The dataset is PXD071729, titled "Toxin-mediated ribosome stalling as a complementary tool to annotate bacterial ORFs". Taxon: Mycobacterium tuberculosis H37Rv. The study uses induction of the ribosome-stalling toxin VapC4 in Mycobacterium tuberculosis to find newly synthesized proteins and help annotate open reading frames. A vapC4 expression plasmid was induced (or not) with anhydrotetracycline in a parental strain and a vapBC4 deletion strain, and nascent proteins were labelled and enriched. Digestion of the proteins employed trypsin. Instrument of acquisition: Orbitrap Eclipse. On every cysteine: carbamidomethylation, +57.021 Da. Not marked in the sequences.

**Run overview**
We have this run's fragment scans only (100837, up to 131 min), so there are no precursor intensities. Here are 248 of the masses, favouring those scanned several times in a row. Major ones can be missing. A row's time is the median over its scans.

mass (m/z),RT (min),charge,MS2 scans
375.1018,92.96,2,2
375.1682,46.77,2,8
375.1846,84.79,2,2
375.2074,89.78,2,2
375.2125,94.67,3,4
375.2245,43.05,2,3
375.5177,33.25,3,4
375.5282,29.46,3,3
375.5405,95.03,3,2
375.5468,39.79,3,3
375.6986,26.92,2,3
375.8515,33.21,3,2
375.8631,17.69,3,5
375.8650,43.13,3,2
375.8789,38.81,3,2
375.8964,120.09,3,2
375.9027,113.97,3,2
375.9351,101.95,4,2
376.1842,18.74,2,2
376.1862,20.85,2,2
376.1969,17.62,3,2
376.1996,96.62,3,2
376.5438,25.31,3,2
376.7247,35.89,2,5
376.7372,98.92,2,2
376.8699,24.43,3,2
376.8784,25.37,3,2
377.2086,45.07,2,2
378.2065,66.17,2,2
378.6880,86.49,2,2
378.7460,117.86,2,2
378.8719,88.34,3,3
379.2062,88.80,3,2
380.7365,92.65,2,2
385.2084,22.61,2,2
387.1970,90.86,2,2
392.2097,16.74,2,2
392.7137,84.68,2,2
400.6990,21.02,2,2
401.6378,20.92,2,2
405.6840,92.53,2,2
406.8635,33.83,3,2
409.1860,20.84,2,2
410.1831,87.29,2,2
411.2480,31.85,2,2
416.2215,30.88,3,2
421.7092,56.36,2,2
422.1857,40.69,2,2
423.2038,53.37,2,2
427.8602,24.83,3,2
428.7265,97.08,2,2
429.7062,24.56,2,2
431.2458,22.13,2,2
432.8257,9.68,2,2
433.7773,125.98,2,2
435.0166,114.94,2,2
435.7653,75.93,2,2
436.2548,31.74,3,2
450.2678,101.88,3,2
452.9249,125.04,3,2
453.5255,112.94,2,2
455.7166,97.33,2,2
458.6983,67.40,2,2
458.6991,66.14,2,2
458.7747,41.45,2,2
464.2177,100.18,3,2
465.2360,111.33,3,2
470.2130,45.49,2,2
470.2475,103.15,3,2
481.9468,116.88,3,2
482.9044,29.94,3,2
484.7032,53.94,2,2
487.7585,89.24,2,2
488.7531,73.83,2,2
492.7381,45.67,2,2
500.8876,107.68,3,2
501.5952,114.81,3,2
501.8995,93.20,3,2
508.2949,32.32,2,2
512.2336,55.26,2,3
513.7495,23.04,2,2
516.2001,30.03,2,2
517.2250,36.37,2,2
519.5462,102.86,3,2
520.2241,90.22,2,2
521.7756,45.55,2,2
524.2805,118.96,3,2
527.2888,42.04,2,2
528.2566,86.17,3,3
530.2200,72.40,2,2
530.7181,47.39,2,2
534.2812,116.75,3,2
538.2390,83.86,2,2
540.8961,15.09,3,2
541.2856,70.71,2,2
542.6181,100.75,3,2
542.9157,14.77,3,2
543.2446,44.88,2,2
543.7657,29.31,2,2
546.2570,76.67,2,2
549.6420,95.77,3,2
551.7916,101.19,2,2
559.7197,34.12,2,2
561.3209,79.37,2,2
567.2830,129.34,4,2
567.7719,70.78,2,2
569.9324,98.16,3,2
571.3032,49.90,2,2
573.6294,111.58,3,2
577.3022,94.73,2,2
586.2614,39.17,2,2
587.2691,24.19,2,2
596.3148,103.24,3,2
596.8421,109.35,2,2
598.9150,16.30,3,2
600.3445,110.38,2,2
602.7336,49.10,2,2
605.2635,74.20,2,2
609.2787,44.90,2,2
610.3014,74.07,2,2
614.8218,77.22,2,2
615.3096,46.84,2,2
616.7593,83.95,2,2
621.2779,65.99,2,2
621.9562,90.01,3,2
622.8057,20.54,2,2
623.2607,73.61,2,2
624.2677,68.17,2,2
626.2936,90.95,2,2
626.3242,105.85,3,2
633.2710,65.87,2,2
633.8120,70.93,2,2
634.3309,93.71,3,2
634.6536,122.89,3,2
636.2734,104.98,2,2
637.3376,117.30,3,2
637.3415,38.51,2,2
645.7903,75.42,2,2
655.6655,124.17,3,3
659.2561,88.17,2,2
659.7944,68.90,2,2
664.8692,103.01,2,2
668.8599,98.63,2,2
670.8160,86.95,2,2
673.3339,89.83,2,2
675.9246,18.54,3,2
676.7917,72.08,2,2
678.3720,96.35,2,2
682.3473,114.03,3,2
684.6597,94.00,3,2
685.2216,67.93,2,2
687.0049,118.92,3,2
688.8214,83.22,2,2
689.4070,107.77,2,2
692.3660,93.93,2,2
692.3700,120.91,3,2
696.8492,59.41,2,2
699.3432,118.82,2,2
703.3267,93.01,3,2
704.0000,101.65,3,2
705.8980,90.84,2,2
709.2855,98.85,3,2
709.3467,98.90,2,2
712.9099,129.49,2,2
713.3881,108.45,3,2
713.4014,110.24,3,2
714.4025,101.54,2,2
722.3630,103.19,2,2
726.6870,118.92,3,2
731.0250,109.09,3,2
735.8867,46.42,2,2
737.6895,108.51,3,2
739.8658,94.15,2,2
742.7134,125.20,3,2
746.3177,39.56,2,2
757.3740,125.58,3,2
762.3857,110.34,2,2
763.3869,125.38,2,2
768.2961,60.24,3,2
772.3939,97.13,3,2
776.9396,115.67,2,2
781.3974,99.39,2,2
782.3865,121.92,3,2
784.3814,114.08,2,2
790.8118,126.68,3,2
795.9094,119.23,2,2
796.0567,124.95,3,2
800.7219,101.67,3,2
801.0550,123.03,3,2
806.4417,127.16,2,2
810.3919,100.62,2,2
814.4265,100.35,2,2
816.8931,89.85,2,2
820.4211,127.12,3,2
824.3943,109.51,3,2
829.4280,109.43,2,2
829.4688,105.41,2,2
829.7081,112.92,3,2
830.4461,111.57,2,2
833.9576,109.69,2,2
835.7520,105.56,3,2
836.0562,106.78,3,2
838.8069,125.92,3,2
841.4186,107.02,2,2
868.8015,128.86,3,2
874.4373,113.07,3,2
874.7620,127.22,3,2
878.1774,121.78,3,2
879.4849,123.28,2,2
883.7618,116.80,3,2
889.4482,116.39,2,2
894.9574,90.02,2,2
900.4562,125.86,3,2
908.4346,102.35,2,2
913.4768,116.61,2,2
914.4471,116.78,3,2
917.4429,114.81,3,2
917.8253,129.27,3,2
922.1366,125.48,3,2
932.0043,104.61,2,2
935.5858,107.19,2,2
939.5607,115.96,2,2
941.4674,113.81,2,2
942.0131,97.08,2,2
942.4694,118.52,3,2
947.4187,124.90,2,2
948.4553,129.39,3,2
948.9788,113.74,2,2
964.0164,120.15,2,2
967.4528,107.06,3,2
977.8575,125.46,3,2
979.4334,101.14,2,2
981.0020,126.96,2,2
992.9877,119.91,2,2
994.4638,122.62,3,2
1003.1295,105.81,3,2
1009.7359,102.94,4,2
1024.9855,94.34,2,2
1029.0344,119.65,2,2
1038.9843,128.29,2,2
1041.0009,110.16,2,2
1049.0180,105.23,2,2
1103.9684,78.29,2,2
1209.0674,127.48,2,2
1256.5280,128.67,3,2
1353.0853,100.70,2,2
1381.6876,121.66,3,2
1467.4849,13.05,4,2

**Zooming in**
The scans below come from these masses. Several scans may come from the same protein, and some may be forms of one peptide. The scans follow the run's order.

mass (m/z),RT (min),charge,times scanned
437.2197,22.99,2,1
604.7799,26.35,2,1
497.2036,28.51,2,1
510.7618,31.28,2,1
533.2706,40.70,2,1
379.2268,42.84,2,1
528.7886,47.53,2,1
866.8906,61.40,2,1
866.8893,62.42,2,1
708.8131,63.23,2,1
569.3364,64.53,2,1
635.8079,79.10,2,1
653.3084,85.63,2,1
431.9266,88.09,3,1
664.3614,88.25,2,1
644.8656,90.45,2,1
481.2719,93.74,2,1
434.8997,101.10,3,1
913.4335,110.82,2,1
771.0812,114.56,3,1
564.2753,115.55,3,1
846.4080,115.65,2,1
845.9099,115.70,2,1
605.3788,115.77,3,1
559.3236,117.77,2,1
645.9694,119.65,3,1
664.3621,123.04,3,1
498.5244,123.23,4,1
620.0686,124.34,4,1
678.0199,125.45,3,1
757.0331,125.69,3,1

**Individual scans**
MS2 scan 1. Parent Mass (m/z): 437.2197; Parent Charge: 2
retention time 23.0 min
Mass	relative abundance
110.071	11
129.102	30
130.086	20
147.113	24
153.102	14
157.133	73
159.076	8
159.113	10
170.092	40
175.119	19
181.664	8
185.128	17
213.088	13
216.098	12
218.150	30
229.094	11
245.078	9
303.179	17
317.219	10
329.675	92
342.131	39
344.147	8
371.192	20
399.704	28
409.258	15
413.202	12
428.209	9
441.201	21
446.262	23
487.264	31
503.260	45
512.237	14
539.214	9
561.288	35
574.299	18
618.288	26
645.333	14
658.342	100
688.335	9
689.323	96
Best candidate: GGTPDEVAK
How sure: confident
What each peak is:
ion	m/z
y1	147.113
y2	218.150
y3	317.219
y4	446.262
y5	561.288
y6	658.342
y6^2	329.675
b3	216.098
y1-18	129.102
y1-17	130.086
y7-18^2	371.192
y8-18^2	399.704
b6-18	539.214
int. PDE	342.131
int. DEV	344.147
int. PDEV	441.201
int. PDEVA	512.237

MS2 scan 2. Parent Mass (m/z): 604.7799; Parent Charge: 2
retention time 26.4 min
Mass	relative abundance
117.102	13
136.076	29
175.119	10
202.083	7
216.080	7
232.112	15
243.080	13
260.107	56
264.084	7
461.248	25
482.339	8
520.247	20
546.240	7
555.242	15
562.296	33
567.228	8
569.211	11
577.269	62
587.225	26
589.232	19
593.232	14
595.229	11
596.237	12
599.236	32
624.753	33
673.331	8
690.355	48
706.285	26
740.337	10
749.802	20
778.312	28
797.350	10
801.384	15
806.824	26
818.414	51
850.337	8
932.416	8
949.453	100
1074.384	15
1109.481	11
Best candidate: VCMQQTGQTR
How sure: confident
What each peak is:
ion	m/z
y1	175.119
y4	461.248
y5	562.296
y6	690.355
y7	818.414
y8	949.453
y9	1109.481
y9^2	555.242
b2	260.107
y6-17	673.331
y7-17	801.384
y9-18^2	546.240
a2	232.112

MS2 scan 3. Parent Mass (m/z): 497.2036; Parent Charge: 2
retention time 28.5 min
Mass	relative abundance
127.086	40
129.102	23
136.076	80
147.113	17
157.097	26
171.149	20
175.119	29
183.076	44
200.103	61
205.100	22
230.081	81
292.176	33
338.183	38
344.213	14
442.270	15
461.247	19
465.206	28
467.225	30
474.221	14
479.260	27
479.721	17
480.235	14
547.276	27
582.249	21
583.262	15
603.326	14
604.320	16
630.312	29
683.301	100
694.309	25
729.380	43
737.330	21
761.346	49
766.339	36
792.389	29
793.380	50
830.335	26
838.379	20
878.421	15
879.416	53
Best candidate: YM(ox)TDEYR
How sure: confident
What each peak is:
ion	m/z
y1	175.119
y2	338.183
y3	467.225
y4	582.249
y5	683.301
y6	830.335
y6-64	766.339
p-64^2	465.206
Y immonium	136.076

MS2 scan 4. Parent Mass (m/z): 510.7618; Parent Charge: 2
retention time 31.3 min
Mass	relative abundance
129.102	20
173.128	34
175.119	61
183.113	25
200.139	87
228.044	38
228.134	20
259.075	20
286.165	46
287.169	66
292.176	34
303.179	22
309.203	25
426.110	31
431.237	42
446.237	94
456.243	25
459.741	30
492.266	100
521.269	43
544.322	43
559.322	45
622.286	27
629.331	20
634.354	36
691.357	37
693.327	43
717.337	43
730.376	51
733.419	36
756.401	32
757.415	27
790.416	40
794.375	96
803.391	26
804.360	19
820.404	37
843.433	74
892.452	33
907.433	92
Best candidate: ISEM(ox)IQQR
How sure: confident
What each peak is:
ion	m/z
y1	175.119
y2	303.179
y3	431.237
y4	544.322
y5	691.357
y6	820.404
y7	907.433
y6-64	756.401
y7-64	843.433
b2-18	183.113
a2	173.128

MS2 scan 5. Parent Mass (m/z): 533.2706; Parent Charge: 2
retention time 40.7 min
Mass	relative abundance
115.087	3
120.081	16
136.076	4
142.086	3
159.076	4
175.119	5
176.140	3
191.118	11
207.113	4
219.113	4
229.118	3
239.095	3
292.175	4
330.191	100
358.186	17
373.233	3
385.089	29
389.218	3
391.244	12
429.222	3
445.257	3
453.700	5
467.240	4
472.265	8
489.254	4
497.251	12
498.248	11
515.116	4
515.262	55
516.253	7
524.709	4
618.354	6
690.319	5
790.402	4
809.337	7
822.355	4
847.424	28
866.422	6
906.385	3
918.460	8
Best candidate: FAGGDTTLQR
How sure: confident
What each peak is:
ion	m/z
y1	175.119
y5	618.354
y7	790.402
y8	847.424
y9	918.460
b2	219.113
y6-18^2	358.186
a2	191.118
F immonium	120.081

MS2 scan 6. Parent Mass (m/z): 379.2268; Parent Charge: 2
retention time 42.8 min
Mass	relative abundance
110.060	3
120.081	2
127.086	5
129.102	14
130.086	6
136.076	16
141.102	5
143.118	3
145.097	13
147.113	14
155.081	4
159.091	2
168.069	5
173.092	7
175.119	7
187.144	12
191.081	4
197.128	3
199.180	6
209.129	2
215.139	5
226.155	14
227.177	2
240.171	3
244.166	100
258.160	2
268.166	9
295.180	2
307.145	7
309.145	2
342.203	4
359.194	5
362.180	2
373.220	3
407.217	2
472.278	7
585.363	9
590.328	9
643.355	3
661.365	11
Best candidate: ATLIDPK
How sure: confident
What each peak is:
ion	m/z
y1	147.113
y2	244.166
y3	359.194
y4	472.278
y5	585.363
b2	173.092
y1-18	129.102
y1-17	130.086
y2-18	226.155
b2-18	155.081
b3-18	268.166
a2	145.097
int. TL-28	187.144
int. TL-18	197.128
int. LI-28	199.180
int. TL	215.139
int. LI	227.177
int. LID	342.203

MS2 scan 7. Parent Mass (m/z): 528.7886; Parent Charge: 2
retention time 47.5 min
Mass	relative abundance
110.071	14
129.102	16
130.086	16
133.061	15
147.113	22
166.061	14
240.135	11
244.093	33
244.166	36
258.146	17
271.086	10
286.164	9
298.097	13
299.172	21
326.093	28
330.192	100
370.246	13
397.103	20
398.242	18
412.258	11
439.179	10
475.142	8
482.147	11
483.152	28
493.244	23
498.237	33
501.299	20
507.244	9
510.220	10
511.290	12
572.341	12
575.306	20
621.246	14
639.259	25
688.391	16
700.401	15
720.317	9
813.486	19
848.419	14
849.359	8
Best candidate: DQLQASGIPK
How sure: confident
What each peak is:
ion	m/z
y1	147.113
y2	244.166
y5	501.299
y6	572.341
y7	700.401
y8	813.486
b2	244.093
y1-18	129.102
y1-17	130.086
y8-18^2	398.242
int. SGI-18	240.135
int. SGI	258.146

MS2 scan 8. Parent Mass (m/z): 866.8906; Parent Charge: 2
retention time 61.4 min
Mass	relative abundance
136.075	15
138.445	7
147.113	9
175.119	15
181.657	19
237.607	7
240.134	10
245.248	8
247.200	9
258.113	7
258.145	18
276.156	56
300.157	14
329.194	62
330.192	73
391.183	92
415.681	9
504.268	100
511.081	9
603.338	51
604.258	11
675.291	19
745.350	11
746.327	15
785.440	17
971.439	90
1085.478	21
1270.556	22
Best candidate: IADYGQNPQAACDGPR
How sure: confident
What each peak is:
ion	m/z
y1	175.119
y3	329.194
y5	604.258
y6	675.291
y7	746.327
y9	971.439
y10	1085.478
y12	1270.556
b3	300.157
Y immonium	136.075

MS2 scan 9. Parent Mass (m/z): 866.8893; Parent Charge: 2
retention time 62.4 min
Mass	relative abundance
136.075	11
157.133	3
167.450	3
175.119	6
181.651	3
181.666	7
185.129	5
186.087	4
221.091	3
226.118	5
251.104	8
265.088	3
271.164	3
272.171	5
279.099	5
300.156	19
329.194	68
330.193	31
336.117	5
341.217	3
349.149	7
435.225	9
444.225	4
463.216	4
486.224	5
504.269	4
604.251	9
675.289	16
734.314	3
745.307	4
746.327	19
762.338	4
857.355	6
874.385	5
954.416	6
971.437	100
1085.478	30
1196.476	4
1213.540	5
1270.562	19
The same precursor as scan 8. Recurring here: scan 8's y1, y3, y5, y6, y7, y9, y10 and y12.
Best candidate: IADYGQNPQAACDGPR
How sure: confident
What each peak is:
ion	m/z
y1	175.119
y2	272.171
y3	329.194
y4	444.225
y5	604.251
y6	675.289
y7	746.327
y8	874.385
y9	971.437
y9^2	486.224
y10	1085.478
y11	1213.540
y12	1270.562
b2	185.129
b3	300.156
b4	463.216
b7	762.338
y8-17	857.355
y9-17	954.416
a2	157.133
a4	435.225
int. GQ	186.087
int. YG	221.091
int. PQ	226.118
int. DY-28	251.104
int. DY	279.099
int. DYG	336.117
int. YGQ	349.149
Y immonium	136.075

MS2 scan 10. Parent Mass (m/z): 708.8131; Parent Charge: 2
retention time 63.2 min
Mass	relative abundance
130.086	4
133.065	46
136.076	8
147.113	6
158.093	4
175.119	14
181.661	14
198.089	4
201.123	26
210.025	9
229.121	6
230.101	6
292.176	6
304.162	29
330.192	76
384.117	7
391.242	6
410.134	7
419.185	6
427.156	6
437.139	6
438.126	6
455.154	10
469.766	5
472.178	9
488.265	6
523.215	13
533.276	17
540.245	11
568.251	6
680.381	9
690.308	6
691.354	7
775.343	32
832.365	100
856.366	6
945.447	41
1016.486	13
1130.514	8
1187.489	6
Best candidate: GNDNALGPCVDER
How sure: confident
What each peak is:
ion	m/z
y1	175.119
y2	304.162
y3	419.185
y6	775.343
y7	832.365
y8	945.447
y9	1016.486
y10	1130.514
b5	472.178
y1-17	158.093
b4-17	384.117
b5-17	455.154

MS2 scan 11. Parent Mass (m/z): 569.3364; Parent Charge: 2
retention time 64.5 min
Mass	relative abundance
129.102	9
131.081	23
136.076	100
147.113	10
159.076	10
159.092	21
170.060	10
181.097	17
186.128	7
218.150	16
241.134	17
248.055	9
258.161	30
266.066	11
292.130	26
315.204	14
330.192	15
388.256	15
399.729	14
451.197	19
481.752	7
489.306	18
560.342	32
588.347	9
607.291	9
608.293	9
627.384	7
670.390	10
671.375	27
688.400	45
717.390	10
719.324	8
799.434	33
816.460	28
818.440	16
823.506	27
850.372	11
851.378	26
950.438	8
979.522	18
Best candidate: VSQPVAVAAPAK
How sure: probable
What each peak is:
ion	m/z
y1	147.113
y2	218.150
y3	315.204
y7	627.384
y9	823.506
y1-18	129.102
Probable co-eluting peptide: SAYQQATGLAK (2+), giving b2 159.076, y4 388.256, y5 489.306, y6 560.342, y7 688.400, y8 816.460, y9 979.522

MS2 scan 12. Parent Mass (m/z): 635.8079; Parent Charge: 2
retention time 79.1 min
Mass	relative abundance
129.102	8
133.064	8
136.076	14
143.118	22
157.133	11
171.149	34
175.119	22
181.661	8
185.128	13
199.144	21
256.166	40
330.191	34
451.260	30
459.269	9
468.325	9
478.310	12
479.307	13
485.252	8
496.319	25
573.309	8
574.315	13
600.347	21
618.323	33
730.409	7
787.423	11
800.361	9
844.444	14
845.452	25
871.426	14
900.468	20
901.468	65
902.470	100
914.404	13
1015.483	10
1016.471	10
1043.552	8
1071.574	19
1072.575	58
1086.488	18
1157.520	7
Best candidate: IAATNGEEFYR
How sure: confident
What each peak is:
ion	m/z
y1	175.119
y3	485.252
y6	800.361
y7	914.404
y9	1086.488
y10	1157.520
b2	185.128
b3	256.166
a2	157.133
Y immonium	136.076

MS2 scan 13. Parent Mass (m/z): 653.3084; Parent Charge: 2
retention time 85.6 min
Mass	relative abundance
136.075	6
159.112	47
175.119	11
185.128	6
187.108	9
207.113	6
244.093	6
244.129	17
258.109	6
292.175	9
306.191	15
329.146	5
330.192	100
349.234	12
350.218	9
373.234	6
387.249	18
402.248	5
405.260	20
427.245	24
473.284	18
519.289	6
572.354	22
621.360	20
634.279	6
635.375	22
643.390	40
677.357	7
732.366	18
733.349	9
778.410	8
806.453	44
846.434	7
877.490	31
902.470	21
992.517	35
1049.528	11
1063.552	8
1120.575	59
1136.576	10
Best candidate: DAAAMLVAGSDER
How sure: probable
What each peak is:
ion	m/z
y1	175.119
y6	634.279
y7	733.349
y8	846.434
b3	258.109
b4	329.146
Probable co-eluting peptide: SVGADAYAVAVQR (2+), giving b2 187.108, b3 244.129, y3 402.248, y4 473.284, y5 572.354, y6 643.390, y7 806.453, y8 877.490, y9 992.517, y10 1063.552, y11 1120.575

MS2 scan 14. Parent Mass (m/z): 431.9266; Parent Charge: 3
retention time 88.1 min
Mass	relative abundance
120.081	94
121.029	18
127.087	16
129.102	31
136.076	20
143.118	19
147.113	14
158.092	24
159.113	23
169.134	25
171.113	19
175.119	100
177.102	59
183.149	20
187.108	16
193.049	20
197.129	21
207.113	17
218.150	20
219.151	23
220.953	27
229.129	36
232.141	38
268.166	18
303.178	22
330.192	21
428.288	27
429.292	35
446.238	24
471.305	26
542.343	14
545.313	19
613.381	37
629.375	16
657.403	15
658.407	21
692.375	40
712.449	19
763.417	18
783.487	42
Best candidate: VSQPVAVAAPAKR
How sure: confident
What each peak is:
ion	m/z
y1	175.119
y4	471.305
y5	542.343
y6	613.381
y7	712.449
y8	783.487
b2	187.108
y1-17	158.092
a2	159.113
int. PVA	268.166

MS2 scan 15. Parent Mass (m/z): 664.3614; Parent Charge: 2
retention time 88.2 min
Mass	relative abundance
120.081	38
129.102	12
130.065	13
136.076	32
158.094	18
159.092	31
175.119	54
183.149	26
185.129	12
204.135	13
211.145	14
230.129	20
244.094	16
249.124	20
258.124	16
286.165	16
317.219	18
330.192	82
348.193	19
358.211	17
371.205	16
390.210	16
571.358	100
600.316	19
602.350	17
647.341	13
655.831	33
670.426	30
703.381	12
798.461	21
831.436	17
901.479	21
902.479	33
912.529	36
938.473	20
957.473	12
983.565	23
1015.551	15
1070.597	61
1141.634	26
Best candidate: WASANQVPVVTR
How sure: confident
What each peak is:
ion	m/z
y1	175.119
y5	571.358
y6	670.426
y8	912.529
y9	983.565
y10	1070.597
y11	1141.634
b2	258.124
y1-17	158.094
y3-17	358.211
a2	230.129
W immonium	159.092

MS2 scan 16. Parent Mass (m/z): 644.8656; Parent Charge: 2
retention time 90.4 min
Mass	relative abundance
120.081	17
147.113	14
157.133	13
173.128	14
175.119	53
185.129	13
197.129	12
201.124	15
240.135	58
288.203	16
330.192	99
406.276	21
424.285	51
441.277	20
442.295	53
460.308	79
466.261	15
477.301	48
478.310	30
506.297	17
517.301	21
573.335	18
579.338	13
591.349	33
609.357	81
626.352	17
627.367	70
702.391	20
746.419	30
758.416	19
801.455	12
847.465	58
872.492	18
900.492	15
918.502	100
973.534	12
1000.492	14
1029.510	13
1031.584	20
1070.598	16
Best candidate: GSLLATTQAATVR
How sure: confident
What each peak is:
ion	m/z
y1	175.119
y7	746.419
y8	847.465
y9	918.502
y10	1031.584
y9-18	900.492
b3-18	240.135
b7-18	626.352

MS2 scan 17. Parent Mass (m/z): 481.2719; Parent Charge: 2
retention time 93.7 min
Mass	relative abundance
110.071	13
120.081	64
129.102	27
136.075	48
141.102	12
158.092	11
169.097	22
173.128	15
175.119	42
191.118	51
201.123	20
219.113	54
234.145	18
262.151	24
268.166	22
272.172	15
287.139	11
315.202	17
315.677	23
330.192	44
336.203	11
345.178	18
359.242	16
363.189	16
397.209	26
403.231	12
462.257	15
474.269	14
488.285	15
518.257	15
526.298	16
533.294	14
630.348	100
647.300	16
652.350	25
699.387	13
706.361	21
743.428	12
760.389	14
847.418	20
Best candidate: FAIPAVESK
How sure: confident
What each peak is:
ion	m/z
y2	234.145
y3	363.189
y4	462.257
y5	533.294
y6	630.348
y6^2	315.677
y7	743.428
b2	219.113
y1-18	129.102
y3-18	345.178
a2	191.118
int. PA-28	141.102
int. PA	169.097
int. PAV	268.166
int. PAVE	397.209
F immonium	120.081

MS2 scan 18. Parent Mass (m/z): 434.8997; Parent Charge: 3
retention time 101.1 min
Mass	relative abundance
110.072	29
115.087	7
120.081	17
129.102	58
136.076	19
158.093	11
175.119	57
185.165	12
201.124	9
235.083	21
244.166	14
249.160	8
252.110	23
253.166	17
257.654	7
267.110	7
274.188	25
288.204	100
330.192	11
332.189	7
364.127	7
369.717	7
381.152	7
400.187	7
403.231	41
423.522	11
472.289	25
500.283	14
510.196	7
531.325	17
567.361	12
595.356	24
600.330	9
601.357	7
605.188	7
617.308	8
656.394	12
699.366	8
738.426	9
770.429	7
Best candidate: MRDITVDPVTR
How sure: probable
What each peak is:
ion	m/z
y1	175.119
y4	472.289
b5	617.308
y1-17	158.093
Probable co-eluting peptide: NHEEEMKDLR (3+), giving b2 252.110, y2 288.204, b3 381.152, y3 403.231, b4 510.196, y4 531.325

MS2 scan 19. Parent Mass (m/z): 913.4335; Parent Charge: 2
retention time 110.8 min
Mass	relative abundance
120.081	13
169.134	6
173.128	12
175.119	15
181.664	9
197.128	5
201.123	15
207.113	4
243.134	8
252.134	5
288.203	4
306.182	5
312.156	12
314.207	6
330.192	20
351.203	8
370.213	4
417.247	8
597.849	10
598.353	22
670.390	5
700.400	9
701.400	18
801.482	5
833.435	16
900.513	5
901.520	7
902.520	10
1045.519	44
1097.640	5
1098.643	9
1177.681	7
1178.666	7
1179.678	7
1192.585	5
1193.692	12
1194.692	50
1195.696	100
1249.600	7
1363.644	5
Best candidate: VSFENGFPDSTLDELR
How sure: confident
What each peak is:
ion	m/z
y1	175.119
y2	288.203
y3	417.247
y7	833.435
y9	1045.519
y10	1192.585
y11	1249.600
y12	1363.644
a3	306.182
F immonium	120.081

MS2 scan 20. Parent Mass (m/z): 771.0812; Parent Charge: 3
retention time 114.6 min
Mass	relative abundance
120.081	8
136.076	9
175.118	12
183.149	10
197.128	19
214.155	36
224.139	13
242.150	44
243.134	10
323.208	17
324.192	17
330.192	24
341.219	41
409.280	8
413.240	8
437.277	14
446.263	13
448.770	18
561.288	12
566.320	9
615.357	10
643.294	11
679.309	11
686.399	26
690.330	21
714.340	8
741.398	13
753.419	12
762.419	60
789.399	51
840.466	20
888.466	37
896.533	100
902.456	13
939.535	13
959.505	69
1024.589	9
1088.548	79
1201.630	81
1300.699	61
Best candidate: MPILATNVVCTSQPLAAQAGLR
How sure: probable
What each peak is:
ion	m/z
y1	175.118
y6	615.357
y7	686.399
y9	896.533
y9^2	448.770
y10	1024.589
b7	741.398
b8	840.466
b9	939.535
Probable co-eluting peptide: QLVIEAVVEDEAVK (2+), giving b2 242.150, b3 341.219, y4 446.263, y5 561.288, y6 690.330, y7 789.399, y8 888.466, y9 959.505, y10 1088.548, y11 1201.630, y12 1300.699

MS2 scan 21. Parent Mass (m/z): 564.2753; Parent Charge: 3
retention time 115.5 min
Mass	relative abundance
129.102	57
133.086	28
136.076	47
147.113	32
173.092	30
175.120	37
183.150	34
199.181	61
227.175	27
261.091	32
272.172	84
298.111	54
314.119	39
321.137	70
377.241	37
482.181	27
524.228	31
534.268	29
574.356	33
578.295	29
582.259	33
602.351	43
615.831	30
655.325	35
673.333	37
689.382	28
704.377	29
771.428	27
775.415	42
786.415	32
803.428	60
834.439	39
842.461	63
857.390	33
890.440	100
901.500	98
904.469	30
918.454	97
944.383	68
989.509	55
Best candidate: EAMEAGLVDAAVHSYK
How sure: probable
What each peak is:
ion	m/z
y1	147.113
y4	534.268
y6	704.377
y7	775.415
y8	890.440
y9	989.509
y12^2	615.831
y1-18	129.102
b3-18	314.119
a2	173.092
Y immonium	136.076

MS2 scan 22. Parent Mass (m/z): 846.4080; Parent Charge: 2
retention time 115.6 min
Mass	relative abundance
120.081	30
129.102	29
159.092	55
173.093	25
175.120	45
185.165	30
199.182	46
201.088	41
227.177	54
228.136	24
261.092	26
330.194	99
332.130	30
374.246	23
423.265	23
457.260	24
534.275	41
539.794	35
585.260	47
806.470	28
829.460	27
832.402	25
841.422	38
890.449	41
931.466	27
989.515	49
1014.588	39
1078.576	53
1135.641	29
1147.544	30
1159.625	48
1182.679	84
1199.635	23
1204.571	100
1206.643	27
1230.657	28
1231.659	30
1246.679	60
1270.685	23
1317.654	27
Best candidate: EAMEAGLVDAAVHSYK at M+1
How sure: probable
What each peak is:
ion	m/z
y4	534.275
y8	890.449
y9	989.515
y11	1159.625
y12	1230.657
b2	201.088
b3	332.130
y1-18	129.102
a2	173.093
y12 13C	1231.659

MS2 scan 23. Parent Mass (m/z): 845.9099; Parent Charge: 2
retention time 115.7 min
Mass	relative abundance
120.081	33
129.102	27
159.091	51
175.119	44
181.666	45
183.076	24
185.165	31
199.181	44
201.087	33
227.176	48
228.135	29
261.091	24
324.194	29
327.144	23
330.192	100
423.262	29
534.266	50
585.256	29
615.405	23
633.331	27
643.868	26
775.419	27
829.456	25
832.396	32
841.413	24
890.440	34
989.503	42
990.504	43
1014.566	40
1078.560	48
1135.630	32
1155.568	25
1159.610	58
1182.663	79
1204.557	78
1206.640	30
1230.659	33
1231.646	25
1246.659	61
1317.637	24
The same neutral mass as scan 21, at another charge and at about the same time. The peaks in common include that scan's y4, y7, y8 and y9.
Best candidate: EAMEAGLVDAAVHSYK
How sure: confident
What each peak is:
ion	m/z
y4	534.266
y5	633.331
y7	775.419
y8	890.440
y9	989.503
y11	1159.610
y12	1230.659
b2	201.087
y1-18	129.102
b2-18	183.076
y9 13C	990.504

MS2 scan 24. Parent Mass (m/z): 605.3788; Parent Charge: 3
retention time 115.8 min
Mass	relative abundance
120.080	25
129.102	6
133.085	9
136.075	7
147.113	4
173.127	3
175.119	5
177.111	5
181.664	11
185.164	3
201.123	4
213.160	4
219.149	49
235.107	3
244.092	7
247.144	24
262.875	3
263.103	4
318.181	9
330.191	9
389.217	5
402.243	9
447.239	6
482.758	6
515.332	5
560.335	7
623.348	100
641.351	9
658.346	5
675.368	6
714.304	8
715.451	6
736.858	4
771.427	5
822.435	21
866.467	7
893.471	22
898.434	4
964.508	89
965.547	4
Best candidate: none found

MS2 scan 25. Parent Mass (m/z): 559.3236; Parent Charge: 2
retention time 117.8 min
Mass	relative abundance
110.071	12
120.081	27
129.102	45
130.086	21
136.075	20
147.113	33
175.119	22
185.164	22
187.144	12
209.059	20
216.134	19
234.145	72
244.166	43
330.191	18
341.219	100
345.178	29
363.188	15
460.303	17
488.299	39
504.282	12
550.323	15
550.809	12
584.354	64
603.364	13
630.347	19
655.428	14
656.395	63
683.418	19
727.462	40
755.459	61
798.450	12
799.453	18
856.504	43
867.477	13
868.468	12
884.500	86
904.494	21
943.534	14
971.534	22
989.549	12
Compared with scan 17, the neutral mass is about 156.10 Da heavier. Shared peaks include scan 17's y2, y3 and y6.
Best candidate: RFAIPAVESK
How sure: confident
What each peak is:
ion	m/z
y1	147.113
y2	234.145
y3	363.188
y6	630.347
b4	488.299
b6	656.395
b7	755.459
b8	884.500
b9	971.534
y1-18	129.102
y1-17	130.086
y2-18	216.134
y3-18	345.178
y9-18	943.534
b8-17	867.477
a4	460.303
a7	727.462
a8	856.504
p-18^2	550.323
p-17^2	550.809
F immonium	120.081

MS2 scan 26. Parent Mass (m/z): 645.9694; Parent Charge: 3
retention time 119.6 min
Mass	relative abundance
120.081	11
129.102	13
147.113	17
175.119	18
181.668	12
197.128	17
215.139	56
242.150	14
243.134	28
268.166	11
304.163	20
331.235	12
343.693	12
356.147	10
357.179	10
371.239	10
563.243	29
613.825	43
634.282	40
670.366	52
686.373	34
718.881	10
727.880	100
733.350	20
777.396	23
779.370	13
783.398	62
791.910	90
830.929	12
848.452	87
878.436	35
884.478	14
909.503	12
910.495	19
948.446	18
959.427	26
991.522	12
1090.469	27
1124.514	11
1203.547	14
Compared with scan 13, the neutral mass is about 630.28 Da heavier. Shared peaks include scan 13's y1, y6 and y7. Moved by the same mass: that scan's b4 to 959.427 (b9 here).
Best candidate: MDLDRDAAAMLVAGSDER
How sure: probable
What each peak is:
ion	m/z
y1	175.119
y2	304.163
y5	563.243
y6	634.282
y7	733.350
b9	959.427
b10	1090.469
b11	1203.547

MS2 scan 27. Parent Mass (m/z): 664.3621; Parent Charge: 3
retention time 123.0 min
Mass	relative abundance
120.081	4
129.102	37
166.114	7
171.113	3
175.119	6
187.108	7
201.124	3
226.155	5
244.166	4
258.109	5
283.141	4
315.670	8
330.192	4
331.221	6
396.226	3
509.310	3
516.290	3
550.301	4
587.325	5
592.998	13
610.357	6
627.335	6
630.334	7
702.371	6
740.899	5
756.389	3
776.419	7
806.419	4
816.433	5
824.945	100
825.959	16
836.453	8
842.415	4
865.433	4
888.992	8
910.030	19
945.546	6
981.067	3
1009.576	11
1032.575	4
Best candidate: DVKPANILIANPDSPDRR
How sure: confident
What each peak is:
ion	m/z
y1	175.119
y2	331.221
y2^2	166.114
y5	630.334
y5^2	315.670
y7	842.415
y11^2	627.335
y13^2	740.899
y14^2	776.419
y15^2	824.945
y15^3	550.301
y16^2	888.992
y16^3	592.998
y15-17^2	816.433
b10-18^2	509.310
a2	187.108
int. KP	226.155
int. PAN	283.141
int. PANI	396.226

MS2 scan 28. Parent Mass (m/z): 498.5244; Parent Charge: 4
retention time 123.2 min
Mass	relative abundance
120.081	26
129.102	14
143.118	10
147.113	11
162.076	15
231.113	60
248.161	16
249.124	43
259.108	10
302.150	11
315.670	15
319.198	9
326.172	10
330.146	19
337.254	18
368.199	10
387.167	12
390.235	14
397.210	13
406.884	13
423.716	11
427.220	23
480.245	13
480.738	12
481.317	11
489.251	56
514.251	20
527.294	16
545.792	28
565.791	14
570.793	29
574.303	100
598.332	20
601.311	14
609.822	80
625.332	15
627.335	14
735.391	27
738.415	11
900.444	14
Best candidate: DVKPANILIANPDSPDRR
How sure: probable
What each peak is:
ion	m/z
y5^2	315.670
y6^3	249.124
y9^2	514.251
y10^2	570.793
y11^2	627.335
b6	625.332
b7	738.415
b3-17	326.172
Probable co-eluting peptide: EFAGLNQHAHAATK (3+), giving y1 147.113, y2 248.161, y3 319.198, y4 390.235, y5 527.294, y6 598.332, y7 735.391

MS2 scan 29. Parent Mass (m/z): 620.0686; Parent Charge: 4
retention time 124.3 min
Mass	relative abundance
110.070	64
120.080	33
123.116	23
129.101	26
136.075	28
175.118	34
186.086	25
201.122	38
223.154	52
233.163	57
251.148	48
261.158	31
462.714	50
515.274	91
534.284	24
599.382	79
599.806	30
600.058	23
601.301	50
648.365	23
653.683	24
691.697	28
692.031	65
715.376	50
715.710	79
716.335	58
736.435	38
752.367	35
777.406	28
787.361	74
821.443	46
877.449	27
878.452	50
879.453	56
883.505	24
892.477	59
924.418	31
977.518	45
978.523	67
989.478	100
Best candidate: ANM(ox)ANALRPNAIVSLHADGGPASGR at M+1
How sure: probable
What each peak is:
ion	m/z
y1	175.118
y7	601.301
y9	787.361
y10	924.418
y10^2	462.714
y20^3	653.683
y21^3	691.697
y22^3	715.376
b2	186.086
y18-17^2	879.453
H immonium	110.070
y21^3 13C	692.031
y22^3 13C	715.710

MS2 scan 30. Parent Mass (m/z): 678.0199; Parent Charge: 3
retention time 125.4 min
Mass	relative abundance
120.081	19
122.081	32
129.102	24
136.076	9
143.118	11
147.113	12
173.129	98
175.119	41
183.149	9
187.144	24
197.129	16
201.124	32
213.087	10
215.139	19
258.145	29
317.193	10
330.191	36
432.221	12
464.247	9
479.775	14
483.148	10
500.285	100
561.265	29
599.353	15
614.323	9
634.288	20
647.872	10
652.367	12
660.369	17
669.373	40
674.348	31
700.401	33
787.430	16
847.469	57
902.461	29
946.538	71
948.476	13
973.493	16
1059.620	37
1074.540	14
Best candidate: MTKPAASVTATADLLEDAAR
How sure: probable
What each peak is:
ion	m/z
y1	175.119
y3	317.193
y4	432.221
y5	561.265
y6	674.348
y7	787.430
y8	902.461
y9	973.493
y10	1074.540

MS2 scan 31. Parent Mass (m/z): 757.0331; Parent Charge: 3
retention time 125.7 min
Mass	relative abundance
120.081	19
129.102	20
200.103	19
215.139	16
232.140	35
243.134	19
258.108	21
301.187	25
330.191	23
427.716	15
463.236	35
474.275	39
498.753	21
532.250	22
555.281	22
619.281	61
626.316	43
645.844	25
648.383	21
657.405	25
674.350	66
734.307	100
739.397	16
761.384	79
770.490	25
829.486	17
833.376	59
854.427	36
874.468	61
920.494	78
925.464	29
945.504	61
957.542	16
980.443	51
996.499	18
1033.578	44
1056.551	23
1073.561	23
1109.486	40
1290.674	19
Best candidate: not identified

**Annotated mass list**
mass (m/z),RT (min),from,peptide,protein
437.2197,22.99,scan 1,GGTPDEVAK,dxr
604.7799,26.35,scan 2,VCMQQTGQTR,pknF
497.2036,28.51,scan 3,YM(ox)TDEYR,ptpB
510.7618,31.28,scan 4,ISEM(ox)IQQR,ptpB
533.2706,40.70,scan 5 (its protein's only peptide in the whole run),FAGGDTTLQR,Probable conserved membrane protein (O07729) (rests on one peptide)
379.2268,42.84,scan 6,ATLIDPK,ggtA
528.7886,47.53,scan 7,DQLQASGIPK,Rv3717
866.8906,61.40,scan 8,IADYGQNPQAACDGPR,ggtA
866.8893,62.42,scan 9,IADYGQNPQAACDGPR,ggtA
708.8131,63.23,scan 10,GNDNALGPCVDER,Rv3717
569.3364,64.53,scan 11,VSQPVAVAAPAK,pknF
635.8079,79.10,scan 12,IAATNGEEFYR,ggtA
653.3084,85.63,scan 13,DAAAMLVAGSDER,Probable oxidoreductase (Q11061)
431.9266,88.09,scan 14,VSQPVAVAAPAKR,pknF
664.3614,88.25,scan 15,WASANQVPVVTR,Probable oxidoreductase (Q11061)
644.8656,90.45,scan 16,GSLLATTQAATVR,hemC
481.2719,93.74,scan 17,FAIPAVESK,Probable oxidoreductase (Q11061)
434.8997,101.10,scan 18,MRDITVDPVTR,Probable oxidoreductase (Q11061)
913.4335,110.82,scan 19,VSFENGFPDSTLDELR,ggtA
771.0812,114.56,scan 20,MPILATNVVCTSQPLAAQAGLR,ggtA
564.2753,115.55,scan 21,EAMEAGLVDAAVHSYK,hemC
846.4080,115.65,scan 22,EAMEAGLVDAAVHSYK at M+1,hemC
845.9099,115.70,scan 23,EAMEAGLVDAAVHSYK,hemC
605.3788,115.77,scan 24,no label,-
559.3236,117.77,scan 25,RFAIPAVESK,Probable oxidoreductase (Q11061)
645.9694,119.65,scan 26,MDLDRDAAAMLVAGSDER,Probable oxidoreductase (Q11061)
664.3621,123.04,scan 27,DVKPANILIANPDSPDRR,pknF
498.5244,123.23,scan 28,DVKPANILIANPDSPDRR,pknF
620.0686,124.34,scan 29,ANM(ox)ANALRPNAIVSLHADGGPASGR at M+1,Rv3717
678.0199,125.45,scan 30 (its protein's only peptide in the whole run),MTKPAASVTATADLLEDAAR,Rv1524 (rests on one peptide)
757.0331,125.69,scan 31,no label,-

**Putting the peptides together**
- Scans 2, 11, 14, 27 and 28: 4 peptides of Serine/threonine-protein kinase PknF (pknF, P9WI75). These scans cover residues 137-154, 289-301 and 453-462 of its 476 residues.
- Scans 3 and 4: 2 peptides of Triple specificity protein phosphatase PtpB (ptpB, I6WXK4). These scans cover residues 125-131 and 203-210 of its 276 residues.
- Scans 6, 8, 9, 12, 19 and 20: 5 peptides of Glutathione hydrolase proenzyme (ggtA, A0ABD4PUR2). These scans cover residues 16-37, 199-209, 328-334, 445-460 and 469-484 of its 527 residues.
- Scans 7, 10 and 29: 3 peptides of N-acetylmuramoyl-L-alanine amidase Rv3717 (Rv3717, I6Y4D2). These scans cover residues 97-134 and 162-171 of its 241 residues.
- Scans 13, 15, 17, 18, 25 and 26: 6 peptides of Probable oxidoreductase (Rv1257c, Q11061). These scans cover residues 59-70, 94-104, 265-282 and 322-331 of its 455 residues.
- Scans 16, 21, 22 and 23: 2 peptides of Porphobilinogen deaminase (hemC, P9WMP3). These scans cover residues 8-20 and 60-75 of its 309 residues.